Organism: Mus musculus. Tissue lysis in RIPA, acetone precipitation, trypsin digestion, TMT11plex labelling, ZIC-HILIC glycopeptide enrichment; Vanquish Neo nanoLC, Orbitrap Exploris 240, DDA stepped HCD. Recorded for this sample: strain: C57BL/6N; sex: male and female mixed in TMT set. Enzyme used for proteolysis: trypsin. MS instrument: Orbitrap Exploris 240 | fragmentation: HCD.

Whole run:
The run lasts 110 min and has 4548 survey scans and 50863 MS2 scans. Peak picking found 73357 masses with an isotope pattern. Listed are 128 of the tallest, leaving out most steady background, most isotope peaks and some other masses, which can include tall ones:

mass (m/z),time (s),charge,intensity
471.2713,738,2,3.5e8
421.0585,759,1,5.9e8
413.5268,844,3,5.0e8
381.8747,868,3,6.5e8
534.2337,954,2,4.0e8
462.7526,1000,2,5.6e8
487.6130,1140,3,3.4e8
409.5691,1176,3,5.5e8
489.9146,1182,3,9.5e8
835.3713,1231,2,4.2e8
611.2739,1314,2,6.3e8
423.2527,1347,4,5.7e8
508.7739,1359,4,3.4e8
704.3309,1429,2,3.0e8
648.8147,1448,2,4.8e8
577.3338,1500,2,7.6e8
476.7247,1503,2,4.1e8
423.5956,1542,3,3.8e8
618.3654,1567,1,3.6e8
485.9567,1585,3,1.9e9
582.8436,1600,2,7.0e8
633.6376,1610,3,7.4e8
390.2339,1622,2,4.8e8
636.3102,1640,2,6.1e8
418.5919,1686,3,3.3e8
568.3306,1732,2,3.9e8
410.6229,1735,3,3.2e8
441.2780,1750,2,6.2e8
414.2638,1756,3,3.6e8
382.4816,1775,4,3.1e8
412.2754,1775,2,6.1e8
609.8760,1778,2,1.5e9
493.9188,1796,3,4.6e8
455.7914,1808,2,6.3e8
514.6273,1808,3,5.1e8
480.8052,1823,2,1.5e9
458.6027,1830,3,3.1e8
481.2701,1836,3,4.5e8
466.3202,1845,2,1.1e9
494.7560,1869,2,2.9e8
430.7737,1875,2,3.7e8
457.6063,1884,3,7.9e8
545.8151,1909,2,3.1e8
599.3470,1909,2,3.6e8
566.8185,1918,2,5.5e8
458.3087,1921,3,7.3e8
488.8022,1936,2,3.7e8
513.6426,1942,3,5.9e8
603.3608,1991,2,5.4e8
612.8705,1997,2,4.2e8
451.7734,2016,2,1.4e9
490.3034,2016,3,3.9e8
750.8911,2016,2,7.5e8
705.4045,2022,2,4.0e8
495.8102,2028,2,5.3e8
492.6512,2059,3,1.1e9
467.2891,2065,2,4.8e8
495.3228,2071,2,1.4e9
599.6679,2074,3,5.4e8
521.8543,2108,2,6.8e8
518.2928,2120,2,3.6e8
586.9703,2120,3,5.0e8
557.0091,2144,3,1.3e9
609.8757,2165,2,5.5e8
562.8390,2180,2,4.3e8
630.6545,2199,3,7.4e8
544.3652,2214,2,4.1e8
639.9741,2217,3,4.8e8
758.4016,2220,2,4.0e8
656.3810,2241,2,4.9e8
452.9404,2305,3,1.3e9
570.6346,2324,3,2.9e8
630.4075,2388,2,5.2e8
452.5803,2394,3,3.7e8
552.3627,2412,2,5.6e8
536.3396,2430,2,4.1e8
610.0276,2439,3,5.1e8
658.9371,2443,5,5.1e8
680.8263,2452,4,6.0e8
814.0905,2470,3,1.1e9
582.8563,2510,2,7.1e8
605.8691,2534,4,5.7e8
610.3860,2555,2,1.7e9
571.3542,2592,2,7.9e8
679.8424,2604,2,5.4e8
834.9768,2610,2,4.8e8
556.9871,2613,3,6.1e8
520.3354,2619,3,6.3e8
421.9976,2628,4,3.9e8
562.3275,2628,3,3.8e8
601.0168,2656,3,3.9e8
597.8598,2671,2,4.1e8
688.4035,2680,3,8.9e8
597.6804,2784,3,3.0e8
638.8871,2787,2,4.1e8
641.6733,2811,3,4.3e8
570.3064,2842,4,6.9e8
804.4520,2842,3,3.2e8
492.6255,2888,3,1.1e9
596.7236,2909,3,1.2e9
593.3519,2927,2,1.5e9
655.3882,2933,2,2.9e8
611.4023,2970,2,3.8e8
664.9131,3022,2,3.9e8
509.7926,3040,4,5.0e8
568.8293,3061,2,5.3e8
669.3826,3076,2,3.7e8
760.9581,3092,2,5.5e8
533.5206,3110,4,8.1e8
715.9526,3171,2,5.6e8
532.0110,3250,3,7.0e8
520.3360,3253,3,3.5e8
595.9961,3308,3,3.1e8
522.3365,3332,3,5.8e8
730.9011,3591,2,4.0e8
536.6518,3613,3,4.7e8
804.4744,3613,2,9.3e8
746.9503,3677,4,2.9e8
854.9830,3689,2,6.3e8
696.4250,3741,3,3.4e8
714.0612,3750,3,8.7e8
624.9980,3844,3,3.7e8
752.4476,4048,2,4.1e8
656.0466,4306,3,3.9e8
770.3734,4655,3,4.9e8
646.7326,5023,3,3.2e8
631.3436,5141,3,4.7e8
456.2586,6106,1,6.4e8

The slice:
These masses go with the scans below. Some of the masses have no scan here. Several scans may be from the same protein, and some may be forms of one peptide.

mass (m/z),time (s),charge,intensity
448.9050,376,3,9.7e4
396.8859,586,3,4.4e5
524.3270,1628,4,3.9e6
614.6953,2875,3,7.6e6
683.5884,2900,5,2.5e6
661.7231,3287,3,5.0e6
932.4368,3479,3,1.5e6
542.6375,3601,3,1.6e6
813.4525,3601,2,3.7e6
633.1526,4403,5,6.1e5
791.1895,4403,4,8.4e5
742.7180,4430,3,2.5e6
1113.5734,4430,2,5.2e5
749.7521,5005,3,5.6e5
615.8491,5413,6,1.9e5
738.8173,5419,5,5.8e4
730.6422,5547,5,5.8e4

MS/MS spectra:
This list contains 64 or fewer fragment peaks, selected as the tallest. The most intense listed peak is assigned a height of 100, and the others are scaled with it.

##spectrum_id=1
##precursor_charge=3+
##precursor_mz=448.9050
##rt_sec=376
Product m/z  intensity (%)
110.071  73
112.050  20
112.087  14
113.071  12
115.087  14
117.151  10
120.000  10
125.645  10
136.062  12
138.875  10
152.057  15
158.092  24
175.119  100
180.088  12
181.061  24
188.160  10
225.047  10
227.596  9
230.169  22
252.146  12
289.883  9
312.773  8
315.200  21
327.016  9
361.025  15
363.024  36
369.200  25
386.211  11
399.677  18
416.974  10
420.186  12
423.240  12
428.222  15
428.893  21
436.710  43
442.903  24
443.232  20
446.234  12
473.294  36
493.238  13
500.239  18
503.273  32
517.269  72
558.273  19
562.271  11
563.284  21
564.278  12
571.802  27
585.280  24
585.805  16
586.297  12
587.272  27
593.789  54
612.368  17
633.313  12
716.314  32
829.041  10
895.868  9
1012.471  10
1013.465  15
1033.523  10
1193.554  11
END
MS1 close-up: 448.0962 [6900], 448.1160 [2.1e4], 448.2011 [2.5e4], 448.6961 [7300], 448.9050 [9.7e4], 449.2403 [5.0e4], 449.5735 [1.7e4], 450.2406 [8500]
ID: [TMT6plex]-KDRESMGHR - 75% / K[TMT6plex]DRESMGHR - 20%
Positional isomers that this scan does not fully resolve.
Source protein: Heterogeneous nuclear ribonucleoprotein F (Hnrnpf, Q9Z2X1)
Peak annotations (best match): y1 175.119, y3 369.200, y4 500.239, y5 587.272, y6 716.314, y7++ 436.710, b2 473.294, b3++ 315.200, b5++ 423.240, b7 1033.523, b7++ 517.269, b8++ 585.805, y1-NH3 158.092, b3-NH3 612.368, parent-H2O+++ 442.903, parent-NH3+++ 443.232, imm. H 110.071, imm. R-NH3 112.087, intact tag 230.169

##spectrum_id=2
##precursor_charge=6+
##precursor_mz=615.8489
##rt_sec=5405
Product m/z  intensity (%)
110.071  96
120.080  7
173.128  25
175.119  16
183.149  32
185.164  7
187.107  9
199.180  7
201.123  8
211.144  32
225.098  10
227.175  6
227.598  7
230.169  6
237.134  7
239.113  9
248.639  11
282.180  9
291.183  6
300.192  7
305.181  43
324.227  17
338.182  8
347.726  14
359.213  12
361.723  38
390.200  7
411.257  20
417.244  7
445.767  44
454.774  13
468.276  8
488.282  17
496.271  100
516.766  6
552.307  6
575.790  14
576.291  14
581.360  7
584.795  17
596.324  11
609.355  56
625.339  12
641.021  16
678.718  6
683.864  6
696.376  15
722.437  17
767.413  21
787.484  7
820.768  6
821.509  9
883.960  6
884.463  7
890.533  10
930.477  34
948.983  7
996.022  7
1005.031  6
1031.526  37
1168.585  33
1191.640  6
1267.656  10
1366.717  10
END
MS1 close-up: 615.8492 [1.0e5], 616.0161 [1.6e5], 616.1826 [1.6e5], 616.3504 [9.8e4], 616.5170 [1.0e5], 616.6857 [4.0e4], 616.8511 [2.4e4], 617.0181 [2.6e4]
ID: [TMT6plex]-EHLLVSIPLLISHLEAESIVVHTYAAHALER - 99%
Source protein: Exportin-2 (Cse1l, Q9ERK4)
Peak annotations: y1 175.119, y3 417.244, y4 488.282, y5 625.339, y6 696.376, y7 767.413, y8 930.477, y9 1031.526, y10 1168.585, y10++ 584.795, y10+++ 390.200, y11 1267.656, y12 1366.717, y12++ 683.864, y16++ 883.960, y18++ 1005.031, b1 359.213, b2 496.271, b2++ 248.639, b3 609.355, b3++ 305.181, b4 722.437, b4++ 361.723, b5 821.509, b5++ 411.257, b6++ 454.774, y10-H2O++ 575.790, y18-H2O++ 996.022, b6-H2O 890.533, b6-H2O++ 445.767, a2 468.276, a3 581.360, int SI-CO 173.128, int IP-CO 183.149, int VS 187.107, int LL-CO 199.180, int SI 201.123, int IP 211.144, int SH 225.098, int LL 227.175, int VH 237.134, int HT 239.113, int LVS-H2O 282.180, int LVS 300.192, int IPL 324.227, int ISH 338.182, imm. H 110.071, intact tag 230.169, y10-H2O++ M+1 576.291, y16++ M+1 884.463

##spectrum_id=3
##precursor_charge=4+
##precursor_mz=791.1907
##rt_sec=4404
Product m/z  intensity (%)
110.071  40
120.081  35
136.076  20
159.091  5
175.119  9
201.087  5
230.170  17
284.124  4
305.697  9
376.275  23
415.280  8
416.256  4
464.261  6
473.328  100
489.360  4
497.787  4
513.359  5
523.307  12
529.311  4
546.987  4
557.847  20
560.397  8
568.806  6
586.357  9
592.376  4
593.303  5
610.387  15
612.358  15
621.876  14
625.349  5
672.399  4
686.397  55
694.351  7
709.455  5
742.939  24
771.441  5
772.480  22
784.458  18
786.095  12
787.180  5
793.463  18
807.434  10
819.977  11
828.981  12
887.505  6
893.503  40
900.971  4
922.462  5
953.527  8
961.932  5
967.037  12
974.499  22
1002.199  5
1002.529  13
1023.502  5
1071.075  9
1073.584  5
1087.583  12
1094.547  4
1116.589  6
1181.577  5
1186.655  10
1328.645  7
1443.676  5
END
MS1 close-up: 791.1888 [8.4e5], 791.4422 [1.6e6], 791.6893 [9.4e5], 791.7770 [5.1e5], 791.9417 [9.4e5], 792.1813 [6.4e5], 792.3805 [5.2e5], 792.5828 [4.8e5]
ID: [TMT6plex]-K[TMT6plex]IEIGDGAELTAEFLYDEVHPK[TMT6plex] - 99%
Source protein: Twinfilin-2 (Twf2, Q9Z0P5)
Peak annotations: y1 376.275, y2 473.328, y3 610.387, y3++ 305.697, y4 709.455, y6 953.527, y7 1116.589, b3++ 415.280, b6++ 557.847, b7++ 586.357, b8++ 621.876, b9++ 686.397, b10++ 742.939, b11++ 793.463, b12++ 828.981, b13++ 893.503, b14++ 967.037, y3-H2O 592.376, b11-H2O++ 784.458, b12-H2O++ 819.977, int AE 201.087, imm. H 110.071, imm. F 120.081, imm. Y 136.076, intact tag 230.170
Further peaks fit a co-eluting peptide: [TMT6plex]-RTPFGAYGGLLK[TMT6plex]DFSATDLTEFAAR (4+), giving y1 175.119, y4 464.261, y5 593.303, y6 694.351, y7 807.434, y8 922.462, y10 1094.547, y11 1181.577, y12 1328.645, y13 1443.676

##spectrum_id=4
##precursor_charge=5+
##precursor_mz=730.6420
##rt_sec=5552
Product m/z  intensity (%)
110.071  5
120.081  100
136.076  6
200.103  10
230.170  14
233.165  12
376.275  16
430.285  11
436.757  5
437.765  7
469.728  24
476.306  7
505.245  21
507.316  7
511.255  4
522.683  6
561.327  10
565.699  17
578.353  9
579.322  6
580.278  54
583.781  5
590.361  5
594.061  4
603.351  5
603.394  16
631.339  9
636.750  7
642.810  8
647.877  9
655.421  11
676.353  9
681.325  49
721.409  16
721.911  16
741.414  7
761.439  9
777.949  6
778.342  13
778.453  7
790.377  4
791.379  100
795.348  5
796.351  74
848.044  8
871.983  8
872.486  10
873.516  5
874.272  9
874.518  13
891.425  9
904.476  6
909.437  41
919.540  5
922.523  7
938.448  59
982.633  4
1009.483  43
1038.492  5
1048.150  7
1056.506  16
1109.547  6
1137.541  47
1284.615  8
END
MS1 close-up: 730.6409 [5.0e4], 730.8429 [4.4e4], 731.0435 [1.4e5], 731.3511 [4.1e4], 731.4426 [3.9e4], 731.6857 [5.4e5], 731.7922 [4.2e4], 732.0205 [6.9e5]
ID: [TMT6plex]-SK[TMT6plex]LPK[TMT6plex]PVQELVGMIFDVESMK[TMT6plex]K[TMT6plex] - 98%
Source protein: Poly [ADP-ribose] polymerase (Parp1, Q921K2)
Peak annotations: y1 376.275, y4++ 476.306, y6++ 590.361, y7++ 647.877, y8++ 721.409, y9++ 777.949, y11++ 871.983, y18+++ 922.523, b8+++ 522.683, b9++ 848.044, b9+++ 565.699, b10+++ 603.394, b12++ 982.633, b12+++ 655.421, b13++ 1048.150, imm. F 120.081, intact tag 230.170, y8++ M+1 721.911, y9++ M+1 778.453, y11++ M+1 872.486
Further peaks fit a co-eluting peptide: [TMT6plex]-SIPAYLAETLYYAMK[TMT6plex] (3+), giving b2 430.285, y2 507.316, y3 578.353, y4 741.414, b5 761.439, b6 874.518, y5 904.476

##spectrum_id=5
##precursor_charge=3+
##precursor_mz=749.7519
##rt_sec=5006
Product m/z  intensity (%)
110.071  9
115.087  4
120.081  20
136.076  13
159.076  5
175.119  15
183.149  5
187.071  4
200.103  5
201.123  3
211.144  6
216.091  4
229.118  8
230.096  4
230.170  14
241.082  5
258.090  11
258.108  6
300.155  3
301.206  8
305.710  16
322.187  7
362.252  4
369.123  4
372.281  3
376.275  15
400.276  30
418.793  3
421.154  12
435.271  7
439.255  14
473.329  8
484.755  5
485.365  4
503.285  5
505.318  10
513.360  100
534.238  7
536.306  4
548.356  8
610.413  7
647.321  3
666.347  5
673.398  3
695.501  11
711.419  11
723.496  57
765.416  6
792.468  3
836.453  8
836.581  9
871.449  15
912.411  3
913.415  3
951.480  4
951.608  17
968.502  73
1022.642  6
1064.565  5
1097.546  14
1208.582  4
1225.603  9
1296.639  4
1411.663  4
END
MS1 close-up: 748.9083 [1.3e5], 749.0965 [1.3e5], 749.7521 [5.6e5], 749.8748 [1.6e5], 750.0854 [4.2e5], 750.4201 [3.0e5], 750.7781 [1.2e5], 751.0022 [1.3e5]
ID: [TMT6plex]-AVLPLLDAQEPC[Carbamidomethyl]YLLFR - 99%
Source protein: Twinfilin-2 (Twf2, Q9Z0P5)
Peak annotations: y1 175.119, y2 322.187, y3 435.271, y4 548.356, y5 711.419, y6 871.449, y7 968.502, y7++ 484.755, y8 1097.546, y9 1225.603, y10 1296.639, y11 1411.663, b1 301.206, b2 400.276, b3 513.360, b4 610.413, b5 723.496, b6 836.581, b7 951.608, b8 1022.642, y7-NH3 951.480, y9-NH3 1208.582, a2 372.281, a3 485.365, a5 695.501, int DA-CO 159.076, int LP-CO 183.149, int DA 187.071, int AQ 200.103, int LD-CO 201.123, int LP 211.144, int LD 229.118, int PC[Carbamidomethyl]-CO 230.096, int PC[Carbamidomethyl] 258.090, int QE 258.108, int LDA 300.155, int PC[Carbamidomethyl]Y 421.154, int PLLD 439.255, int PC[Carbamidomethyl]YL 534.238, int PC[Carbamidomethyl]YLL 647.321, imm. F 120.081, imm. Y 136.076, intact tag 230.170

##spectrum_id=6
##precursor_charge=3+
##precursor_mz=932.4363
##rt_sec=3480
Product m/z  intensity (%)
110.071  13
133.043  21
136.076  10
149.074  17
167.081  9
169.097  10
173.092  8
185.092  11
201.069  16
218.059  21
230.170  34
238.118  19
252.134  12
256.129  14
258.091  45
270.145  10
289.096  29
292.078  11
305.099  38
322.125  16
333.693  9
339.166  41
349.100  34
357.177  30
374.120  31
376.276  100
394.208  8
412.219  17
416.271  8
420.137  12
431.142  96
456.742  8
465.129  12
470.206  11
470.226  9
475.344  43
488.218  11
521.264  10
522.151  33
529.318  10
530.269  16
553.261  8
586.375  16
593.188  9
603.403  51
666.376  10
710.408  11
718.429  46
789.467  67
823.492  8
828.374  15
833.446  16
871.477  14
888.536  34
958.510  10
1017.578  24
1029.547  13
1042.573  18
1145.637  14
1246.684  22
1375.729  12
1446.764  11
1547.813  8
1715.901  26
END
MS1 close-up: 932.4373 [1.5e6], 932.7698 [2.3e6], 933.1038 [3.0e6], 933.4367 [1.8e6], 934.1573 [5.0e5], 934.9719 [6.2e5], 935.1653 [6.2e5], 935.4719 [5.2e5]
ID: [Acetyl]-MMC[Carbamidomethyl]GAPSATMPATAETQEVADQVK[TMT6plex] - 99%
Source protein: Cystatin-B (Cstb, Q62426)
Peak annotations: y1 376.276, y2 475.344, y3 603.403, y4 718.429, y5 789.467, y6 888.536, y7 1017.578, y8 1145.637, y9 1246.684, y10 1375.729, y11 1446.764, y12 1547.813, y14 1715.901, b2 305.099, b3 465.129, b4 522.151, b5 593.188, y3-NH3 586.375, int PS-H2O 167.081, int AP 169.097, int AT 173.092, int PS 185.092, int C[Carbamidomethyl]G 218.059, int APS-H2O 238.118, int PAT-H2O 252.134, int APS 256.129, int PAT 270.145, int C[Carbamidomethyl]GA 289.096, int MC[Carbamidomethyl] 292.078, int QEV-H2O 339.166, int MC[Carbamidomethyl]G 349.100, int QEV 357.177, int MC[Carbamidomethyl]GA 420.137, int PATAE 470.226, int PSATM 488.218, imm. C(cam) 133.043, intact tag 230.170

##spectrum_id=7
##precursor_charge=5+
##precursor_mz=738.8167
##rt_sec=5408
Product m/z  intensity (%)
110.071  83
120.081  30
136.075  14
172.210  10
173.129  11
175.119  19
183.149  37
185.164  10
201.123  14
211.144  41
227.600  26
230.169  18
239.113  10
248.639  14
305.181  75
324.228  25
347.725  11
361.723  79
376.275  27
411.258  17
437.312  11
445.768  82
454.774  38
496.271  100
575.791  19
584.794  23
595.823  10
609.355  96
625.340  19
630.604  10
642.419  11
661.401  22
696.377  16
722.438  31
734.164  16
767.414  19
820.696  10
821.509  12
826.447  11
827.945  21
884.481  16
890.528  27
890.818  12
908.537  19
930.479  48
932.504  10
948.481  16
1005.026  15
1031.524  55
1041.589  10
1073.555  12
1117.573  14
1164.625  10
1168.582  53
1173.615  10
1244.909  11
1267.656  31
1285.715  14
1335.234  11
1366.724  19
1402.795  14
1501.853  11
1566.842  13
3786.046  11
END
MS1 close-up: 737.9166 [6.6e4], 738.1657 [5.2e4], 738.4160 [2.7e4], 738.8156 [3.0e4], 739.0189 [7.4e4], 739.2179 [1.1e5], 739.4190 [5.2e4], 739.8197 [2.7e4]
Same neutral mass as scan 2, in a different charge state and at about the same time. Shared peaks include that scan's y7, y8, y9, y10, y10++, y11, y12 and y18++.
ID: [TMT6plex]-EHLLVSIPLLISHLEAESIVVHTYAAHALER - 99%
Source protein: Exportin-2 (Cse1l, Q9ERK4)
Peak annotations: y1 175.119, y5 625.340, y6 696.377, y7 767.414, y8 930.479, y9 1031.524, y10 1168.582, y10++ 584.794, y11 1267.656, y12 1366.724, y14 1566.842, y17++ 948.481, y18++ 1005.026, y19++ 1073.555, y21++ 1173.615, y24++ 1335.234, b2 496.271, b2++ 248.639, b3 609.355, b3++ 305.181, b4 722.438, b4++ 361.723, b5 821.509, b5++ 411.258, b6 908.537, b6++ 454.774, y10-H2O++ 575.791, b6-H2O 890.528, b6-H2O++ 445.768, int SI-CO 173.129, int IP-CO 183.149, int SI 201.123, int IP 211.144, int HT 239.113, int IPL 324.228, int IPLL 437.312, int PLLISH 661.401, imm. H 110.071, imm. Y 136.075, intact tag 230.169

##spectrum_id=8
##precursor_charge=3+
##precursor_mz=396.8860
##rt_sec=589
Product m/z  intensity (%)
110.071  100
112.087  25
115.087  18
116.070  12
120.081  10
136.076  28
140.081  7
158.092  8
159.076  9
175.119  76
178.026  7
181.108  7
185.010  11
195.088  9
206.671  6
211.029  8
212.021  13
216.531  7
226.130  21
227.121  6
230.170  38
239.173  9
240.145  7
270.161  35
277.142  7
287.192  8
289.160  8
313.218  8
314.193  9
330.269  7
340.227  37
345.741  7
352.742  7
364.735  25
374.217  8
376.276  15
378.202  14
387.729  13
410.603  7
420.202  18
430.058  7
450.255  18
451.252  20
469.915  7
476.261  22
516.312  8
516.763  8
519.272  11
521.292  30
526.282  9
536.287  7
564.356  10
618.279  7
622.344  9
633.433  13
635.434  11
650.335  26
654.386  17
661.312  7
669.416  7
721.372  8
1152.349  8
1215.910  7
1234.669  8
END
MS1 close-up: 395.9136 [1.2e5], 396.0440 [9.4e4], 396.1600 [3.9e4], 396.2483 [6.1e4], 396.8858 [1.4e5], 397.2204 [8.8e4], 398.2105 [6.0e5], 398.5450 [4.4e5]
ID: [TMT6plex]-GYAEAHRR - 99%
Source protein: Glutathione hydrolase 5 proenzyme (Ggt5, Q9Z2A9)
Peak annotations: y1 175.119, y4++ 270.161, b1 287.192, b2 450.255, b3 521.292, b4 650.335, b5 721.372, y1-NH3 158.092, y2-NH3 314.193, y3-NH3 451.252, y3-NH3++ 226.130, a4 622.344, imm. H 110.071, imm. R-NH3 112.087, imm. Y 136.076, intact tag 230.170

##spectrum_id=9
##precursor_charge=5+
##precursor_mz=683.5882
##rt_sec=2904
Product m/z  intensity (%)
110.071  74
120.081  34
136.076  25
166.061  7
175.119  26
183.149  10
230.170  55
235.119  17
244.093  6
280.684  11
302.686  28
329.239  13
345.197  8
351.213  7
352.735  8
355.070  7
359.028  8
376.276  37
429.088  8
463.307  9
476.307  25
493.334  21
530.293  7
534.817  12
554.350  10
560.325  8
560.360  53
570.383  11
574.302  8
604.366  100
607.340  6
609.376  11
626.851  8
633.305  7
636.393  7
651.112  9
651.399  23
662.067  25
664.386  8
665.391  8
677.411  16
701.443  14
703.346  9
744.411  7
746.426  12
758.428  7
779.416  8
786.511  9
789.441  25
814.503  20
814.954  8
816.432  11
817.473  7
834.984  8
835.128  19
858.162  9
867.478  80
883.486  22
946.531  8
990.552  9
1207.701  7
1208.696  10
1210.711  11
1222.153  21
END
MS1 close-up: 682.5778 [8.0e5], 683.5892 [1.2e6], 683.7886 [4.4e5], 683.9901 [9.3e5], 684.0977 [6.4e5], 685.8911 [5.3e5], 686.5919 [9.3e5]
ID: [TMT6plex]-VFQPLPHENK[TMT6plex]PLTLSSYQTNK[TMT6plex]ER - 90%
Source protein: Cystatin-B (Cstb, Q62426)
Peak annotations: y1 175.119, y13++ 883.486, y15+++ 746.426, y16+++ 789.441, y17+++ 835.128, y18+++ 867.478, b1 329.239, b2 476.307, b3 604.366, b5 814.503, a5 786.511, int PH 235.119, int EN 244.093, int PLPHE 574.302, imm. H 110.071, imm. F 120.081, imm. Y 136.076, intact tag 230.170

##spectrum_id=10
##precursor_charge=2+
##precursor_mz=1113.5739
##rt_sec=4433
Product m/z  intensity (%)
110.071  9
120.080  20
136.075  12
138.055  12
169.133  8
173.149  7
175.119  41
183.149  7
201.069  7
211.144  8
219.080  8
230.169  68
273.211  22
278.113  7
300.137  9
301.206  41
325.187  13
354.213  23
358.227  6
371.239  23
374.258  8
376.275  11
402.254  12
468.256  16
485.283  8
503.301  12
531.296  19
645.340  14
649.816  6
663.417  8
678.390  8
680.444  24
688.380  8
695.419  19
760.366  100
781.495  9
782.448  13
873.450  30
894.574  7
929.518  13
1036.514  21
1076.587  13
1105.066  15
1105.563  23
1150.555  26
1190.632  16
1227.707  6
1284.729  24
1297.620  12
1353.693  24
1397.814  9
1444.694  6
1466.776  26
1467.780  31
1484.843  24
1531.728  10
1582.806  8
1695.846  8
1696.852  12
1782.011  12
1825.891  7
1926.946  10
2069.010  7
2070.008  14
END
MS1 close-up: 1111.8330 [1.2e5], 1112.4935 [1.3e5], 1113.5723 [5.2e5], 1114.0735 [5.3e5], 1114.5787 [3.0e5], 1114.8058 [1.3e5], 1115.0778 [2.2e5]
ID: [TMT6plex]-ATENDIYNFFSPLNPVR - 99%
Source protein: Heterogeneous nuclear ribonucleoprotein F (Hnrnpf, Q9Z2X1) (or a close relative)
Peak annotations: y1 175.119, y3 371.239, y4 485.283, y6 695.419, y7 782.448, y8 929.518, y9 1076.587, y10 1190.632, y11 1353.693, y12 1466.776, y14 1695.846, b1 301.206, b2 402.254, b3 531.296, b4 645.340, b5 760.366, b6 873.450, b7 1036.514, b8 1150.555, b9 1297.620, b10 1444.694, b11 1531.728, y3-NH3 354.213, y4-NH3 468.256, y6-NH3 678.390, a1 273.211, a2 374.258, a3 503.301, parent-NH3++ 1105.066, int PL-CO 183.149, int PL 211.144, int YN 278.113, int PLN 325.187, imm. F 120.080, imm. Y 136.075, intact tag 230.169, parent-NH3++ M+1 1105.563, y12 M+1 1467.780, y14 M+1 1696.852

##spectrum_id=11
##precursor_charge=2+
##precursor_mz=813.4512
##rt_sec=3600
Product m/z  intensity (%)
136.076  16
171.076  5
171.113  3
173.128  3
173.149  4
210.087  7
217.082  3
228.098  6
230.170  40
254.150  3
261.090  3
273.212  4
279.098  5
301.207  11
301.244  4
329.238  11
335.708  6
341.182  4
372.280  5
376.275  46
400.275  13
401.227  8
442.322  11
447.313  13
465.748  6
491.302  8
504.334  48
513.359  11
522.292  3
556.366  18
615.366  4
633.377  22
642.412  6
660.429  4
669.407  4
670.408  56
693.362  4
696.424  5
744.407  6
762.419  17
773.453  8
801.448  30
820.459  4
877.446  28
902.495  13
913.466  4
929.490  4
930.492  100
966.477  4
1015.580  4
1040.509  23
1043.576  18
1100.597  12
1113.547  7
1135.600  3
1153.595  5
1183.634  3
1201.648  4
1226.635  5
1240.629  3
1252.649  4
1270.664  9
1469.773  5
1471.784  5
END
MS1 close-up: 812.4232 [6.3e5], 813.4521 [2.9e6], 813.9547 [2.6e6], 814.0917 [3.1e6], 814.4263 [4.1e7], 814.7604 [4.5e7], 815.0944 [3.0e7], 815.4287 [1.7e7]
ID: [TMT6plex]-AVLFC[Carbamidomethyl]LSDDK[TMT6plex] - 99%
Source protein: Cofilin-2 (Cfl2, P45591)
Peak annotations: y1 376.275, y2 491.302, y4 693.362, y6 966.477, y7 1113.547, y8 1226.635, b1 301.207, b2 400.275, b3 513.359, b4 660.429, b5 820.459, b8 1135.600, b4-H2O 642.412, a1 273.212, a2 372.280, intact tag 230.170

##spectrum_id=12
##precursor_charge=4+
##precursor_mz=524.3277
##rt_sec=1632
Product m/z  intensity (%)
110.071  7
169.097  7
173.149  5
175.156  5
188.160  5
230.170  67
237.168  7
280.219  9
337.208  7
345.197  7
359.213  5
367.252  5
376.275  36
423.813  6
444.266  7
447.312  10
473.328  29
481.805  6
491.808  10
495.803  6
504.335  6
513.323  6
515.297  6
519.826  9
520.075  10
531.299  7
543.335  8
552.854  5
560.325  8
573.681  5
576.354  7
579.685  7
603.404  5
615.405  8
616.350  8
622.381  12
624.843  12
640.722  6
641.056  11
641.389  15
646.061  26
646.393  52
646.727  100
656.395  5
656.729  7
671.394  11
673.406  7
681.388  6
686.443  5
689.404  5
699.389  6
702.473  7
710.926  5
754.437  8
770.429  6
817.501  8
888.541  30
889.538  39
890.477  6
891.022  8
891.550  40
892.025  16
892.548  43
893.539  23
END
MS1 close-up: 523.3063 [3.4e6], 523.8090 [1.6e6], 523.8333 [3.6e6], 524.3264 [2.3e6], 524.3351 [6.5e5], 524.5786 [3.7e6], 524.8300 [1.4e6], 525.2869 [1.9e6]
ID: [TMT6plex]-K[TMT6plex]SSTQEEIK[TMT6plex]K[TMT6plex] - 90%
Source protein: Cofilin-2 (Cfl2, P45591)
Peak annotations: y1 376.275, y3++ 423.813, y5++ 552.854, y8++ 710.926, y9++ 754.437, b5++ 495.803, b6++ 560.325, b7++ 624.843, b8++ 681.388, b9+++ 573.681, parent-H2O++++ 519.826, parent-NH3++++ 520.075, intact tag 230.170

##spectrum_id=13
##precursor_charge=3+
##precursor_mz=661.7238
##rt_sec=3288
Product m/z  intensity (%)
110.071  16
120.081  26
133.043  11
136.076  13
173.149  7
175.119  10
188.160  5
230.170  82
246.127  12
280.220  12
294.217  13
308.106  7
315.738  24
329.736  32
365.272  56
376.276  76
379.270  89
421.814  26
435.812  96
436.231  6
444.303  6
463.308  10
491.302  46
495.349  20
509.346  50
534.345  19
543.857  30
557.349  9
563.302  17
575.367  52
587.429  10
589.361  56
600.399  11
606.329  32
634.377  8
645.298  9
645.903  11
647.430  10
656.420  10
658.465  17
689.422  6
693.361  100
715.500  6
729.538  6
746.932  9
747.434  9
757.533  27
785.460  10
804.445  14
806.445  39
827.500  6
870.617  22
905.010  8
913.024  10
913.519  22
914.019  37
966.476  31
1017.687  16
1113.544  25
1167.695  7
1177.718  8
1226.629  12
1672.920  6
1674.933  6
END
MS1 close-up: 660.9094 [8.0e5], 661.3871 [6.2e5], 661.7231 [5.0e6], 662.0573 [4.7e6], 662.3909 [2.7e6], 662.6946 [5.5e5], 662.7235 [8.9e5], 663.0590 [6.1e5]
Against scan 11, the neutral mass is about 357.26 Da heavier. The peaks in common include that scan's y1, y2, y4, y6, y7 and y8. Shifted by that mass: that scan's b1 to 658.465 (b2 here), b2 to 757.533 (b3 here), b3 to 870.617 (b4 here), b4 to 1017.687 (b5 here), b5 to 1177.718 (b6 here).
ID: [TMT6plex]-K[TMT6plex]AVLFC[Carbamidomethyl]LSDDK[TMT6plex] - 99%
Source protein: Cofilin-2 (Cfl2, P45591)
Peak annotations: y1 376.276, y2 491.302, y3 606.329, y4 693.361, y5 806.445, y6 966.476, y7 1113.544, y8 1226.629, b1 587.429, b1++ 294.217, b2 658.465, b2++ 329.736, b3 757.533, b3++ 379.270, b4 870.617, b4++ 435.812, b5 1017.687, b5++ 509.346, b6 1177.718, b6++ 589.361, b7++ 645.903, b8++ 689.422, b9++ 746.932, b10++ 804.445, a3 729.538, int FC[Carbamidomethyl] 308.106, imm. F 120.081, imm. C(cam) 133.043, intact tag 230.170, b9++ M+1 747.434

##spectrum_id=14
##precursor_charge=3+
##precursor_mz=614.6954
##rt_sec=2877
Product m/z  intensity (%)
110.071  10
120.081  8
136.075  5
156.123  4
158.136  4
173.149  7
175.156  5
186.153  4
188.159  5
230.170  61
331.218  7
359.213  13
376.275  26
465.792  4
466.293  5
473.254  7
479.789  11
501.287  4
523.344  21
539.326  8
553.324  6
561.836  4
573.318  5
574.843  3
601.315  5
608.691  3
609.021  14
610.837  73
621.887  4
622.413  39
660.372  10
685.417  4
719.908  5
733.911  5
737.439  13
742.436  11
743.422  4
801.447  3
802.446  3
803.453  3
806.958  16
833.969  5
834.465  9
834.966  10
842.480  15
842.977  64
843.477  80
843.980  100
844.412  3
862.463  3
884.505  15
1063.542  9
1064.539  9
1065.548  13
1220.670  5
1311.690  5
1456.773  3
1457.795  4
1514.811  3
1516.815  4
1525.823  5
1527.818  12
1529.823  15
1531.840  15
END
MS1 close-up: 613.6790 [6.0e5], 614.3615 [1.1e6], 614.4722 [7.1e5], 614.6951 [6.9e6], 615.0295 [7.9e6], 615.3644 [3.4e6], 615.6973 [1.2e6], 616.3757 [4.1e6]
ID: [TMT6plex]-ENQK[TMT6plex]FDVFK[TMT6plex] - 99%
Source protein: Cystatin-B (Cstb, Q62426)
Peak annotations: y1 376.275, y2 523.344, y3 622.413, y4 737.439, y5 884.505, y7++ 685.417, y8++ 742.436, b1 359.213, b2 473.254, b3 601.315, b4++ 479.789, b5++ 553.324, b6 1220.670, b6++ 610.837, b7++ 660.372, b8++ 733.911, a1 331.218, a3 573.318, parent-H2O+++ 608.691, parent-NH3+++ 609.021, imm. F 120.081, intact tag 230.170

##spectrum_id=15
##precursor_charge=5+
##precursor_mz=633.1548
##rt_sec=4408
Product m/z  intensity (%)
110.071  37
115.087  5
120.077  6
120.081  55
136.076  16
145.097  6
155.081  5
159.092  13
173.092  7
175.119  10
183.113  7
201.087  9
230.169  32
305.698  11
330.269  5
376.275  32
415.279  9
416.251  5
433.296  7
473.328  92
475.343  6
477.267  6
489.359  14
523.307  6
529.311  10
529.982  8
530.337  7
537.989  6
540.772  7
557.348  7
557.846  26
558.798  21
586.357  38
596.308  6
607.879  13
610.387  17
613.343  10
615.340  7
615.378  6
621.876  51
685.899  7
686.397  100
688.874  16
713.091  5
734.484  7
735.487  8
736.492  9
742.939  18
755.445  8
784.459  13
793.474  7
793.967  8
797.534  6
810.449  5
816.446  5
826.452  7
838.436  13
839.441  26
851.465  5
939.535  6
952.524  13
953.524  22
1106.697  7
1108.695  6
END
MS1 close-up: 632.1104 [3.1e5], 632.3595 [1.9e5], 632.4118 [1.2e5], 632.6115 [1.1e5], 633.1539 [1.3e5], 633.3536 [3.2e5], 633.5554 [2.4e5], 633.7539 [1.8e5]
The same neutral mass as scan 3, at another charge and at about the same time. Recurring here: scan 3's b8++, b9++, b10++, y1, y2, y3, y3++ and y6.
ID: [TMT6plex]-K[TMT6plex]IEIGDGAELTAEFLYDEVHPK[TMT6plex] - 99%
Source protein: Twinfilin-2 (Twf2, Q9Z0P5)
Peak annotations: y1 376.275, y2 473.328, y3 610.387, y3++ 305.698, y6 953.524, y6++ 477.267, y7++ 558.798, y8++ 615.340, y9++ 688.874, y12++ 839.441, b3++ 415.279, b6++ 557.846, b7++ 586.357, b8++ 621.876, b9++ 686.397, b10++ 742.939, b11-H2O++ 784.459, int TA-CO 145.097, int TA-H2O 155.081, int TA 173.092, int AE 201.087, imm. H 110.071, imm. F 120.081, imm. Y 136.076, intact tag 230.169

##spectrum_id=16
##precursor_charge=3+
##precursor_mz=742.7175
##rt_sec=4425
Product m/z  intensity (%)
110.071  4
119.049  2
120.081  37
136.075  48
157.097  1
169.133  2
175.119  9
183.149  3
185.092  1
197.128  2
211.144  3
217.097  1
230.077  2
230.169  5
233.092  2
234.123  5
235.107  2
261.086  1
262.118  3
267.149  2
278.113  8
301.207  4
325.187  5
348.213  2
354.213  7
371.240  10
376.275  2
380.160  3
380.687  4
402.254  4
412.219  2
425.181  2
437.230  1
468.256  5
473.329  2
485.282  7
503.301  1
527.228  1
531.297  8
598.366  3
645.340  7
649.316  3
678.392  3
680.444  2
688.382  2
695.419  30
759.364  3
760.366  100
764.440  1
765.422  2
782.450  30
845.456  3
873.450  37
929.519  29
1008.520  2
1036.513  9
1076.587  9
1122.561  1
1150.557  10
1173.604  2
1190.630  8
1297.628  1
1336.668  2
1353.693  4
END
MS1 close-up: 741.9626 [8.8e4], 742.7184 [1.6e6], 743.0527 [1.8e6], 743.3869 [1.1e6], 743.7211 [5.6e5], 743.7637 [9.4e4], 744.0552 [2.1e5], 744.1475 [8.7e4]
Same neutral mass as scan 10, in a different charge state and at about the same time. Shared peaks include that scan's y3, y4, y6, y7, y8, y9, y10 and y11.
ID: [TMT6plex]-ATENDIYNFFSPLNPVR - 99%
Source protein: Heterogeneous nuclear ribonucleoprotein F (Hnrnpf, Q9Z2X1) (or a close relative)
Peak annotations: y1 175.119, y3 371.240, y4 485.282, y5 598.366, y6 695.419, y6++ 348.213, y7 782.450, y8 929.519, y9 1076.587, y10 1190.630, y11 1353.693, b1 301.207, b2 402.254, b3 531.297, b4 645.340, b5 760.366, b6 873.450, b7 1036.513, b8 1150.557, b9 1297.628, y3-NH3 354.213, y4-NH3 468.256, y6-NH3 678.392, y7-H2O 764.440, y7-NH3 765.422, y10-NH3 1173.604, y11-NH3 1336.668, a3 503.301, a6 845.456, a7 1008.520, a8 1122.561, int SP-CO 157.097, int PV-CO 169.133, int PL-CO 183.149, int SP 185.092, int PV 197.128, int PL 211.144, int FS-H2O 217.097, int ND 230.077, int NF-CO 234.123, int FS 235.107, int NF 262.118, int YN 278.113, int PLN 325.187, int SPLN 412.219, int YNF 425.181, imm. F 120.081, imm. Y 136.075, intact tag 230.169

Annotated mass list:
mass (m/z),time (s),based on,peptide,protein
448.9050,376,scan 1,[TMT6plex]-KDRESMGHR (site uncertain),Hnrnpf
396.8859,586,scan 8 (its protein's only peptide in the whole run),[TMT6plex]-GYAEAHRR,Ggt5 (rests on one peptide)
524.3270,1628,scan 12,[TMT6plex]-K[TMT6plex]SSTQEEIK[TMT6plex]K[TMT6plex],Cfl2
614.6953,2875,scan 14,[TMT6plex]-ENQK[TMT6plex]FDVFK[TMT6plex],Cstb
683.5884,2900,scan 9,[TMT6plex]-VFQPLPHENK[TMT6plex]PLTLSSYQTNK[TMT6plex]ER,Cstb
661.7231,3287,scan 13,[TMT6plex]-K[TMT6plex]AVLFC[Carbamidomethyl]LSDDK[TMT6plex],Cfl2
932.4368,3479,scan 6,[Acetyl]-MMC[Carbamidomethyl]GAPSATMPATAETQEVADQVK[TMT6plex],Cstb
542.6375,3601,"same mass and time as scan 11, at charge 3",[TMT6plex]-AVLFC[Carbamidomethyl]LSDDK[TMT6plex],Cfl2
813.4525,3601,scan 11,[TMT6plex]-AVLFC[Carbamidomethyl]LSDDK[TMT6plex],Cfl2
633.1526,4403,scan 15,[TMT6plex]-K[TMT6plex]IEIGDGAELTAEFLYDEVHPK[TMT6plex],Twf2
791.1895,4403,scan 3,[TMT6plex]-K[TMT6plex]IEIGDGAELTAEFLYDEVHPK[TMT6plex],Twf2
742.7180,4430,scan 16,[TMT6plex]-ATENDIYNFFSPLNPVR,Hnrnpf (or a close relative)
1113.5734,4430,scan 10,[TMT6plex]-ATENDIYNFFSPLNPVR,Hnrnpf (or a close relative)
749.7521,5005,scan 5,[TMT6plex]-AVLPLLDAQEPC[Carbamidomethyl]YLLFR,Twf2
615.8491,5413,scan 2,[TMT6plex]-EHLLVSIPLLISHLEAESIVVHTYAAHALER,Cse1l
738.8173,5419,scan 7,[TMT6plex]-EHLLVSIPLLISHLEAESIVVHTYAAHALER,Cse1l
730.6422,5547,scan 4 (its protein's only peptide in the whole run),[TMT6plex]-SK[TMT6plex]LPK[TMT6plex]PVQELVGMIFDVESMK[TMT6plex]K[TMT6plex],Parp1 (rests on one peptide)

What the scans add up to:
- Scans 1, 10 and 16: 2 peptides of Heterogeneous nuclear ribonucleoprotein F (Hnrnpf, Q9Z2X1). These scans cover residues 73-81 and 300-316 of its 415 residues. 1 of the peptides could also come from a close relative.
- Scans 3, 5 and 15: 2 peptides of Twinfilin-2 (Twf2, Q9Z0P5). These scans cover residues 56-72 and 294-315 of its 349 residues.
- Scans 6, 9 and 14: 3 peptides of Cystatin-B (Cstb, Q62426). These scans cover residues 1-24, 31-39 and 69-91 of its 98 residues.
- Scans 11, 12 and 13: 3 peptides of Cofilin-2 (Cfl2, P45591). These scans cover residues 22-31 and 34-44 of its 166 residues.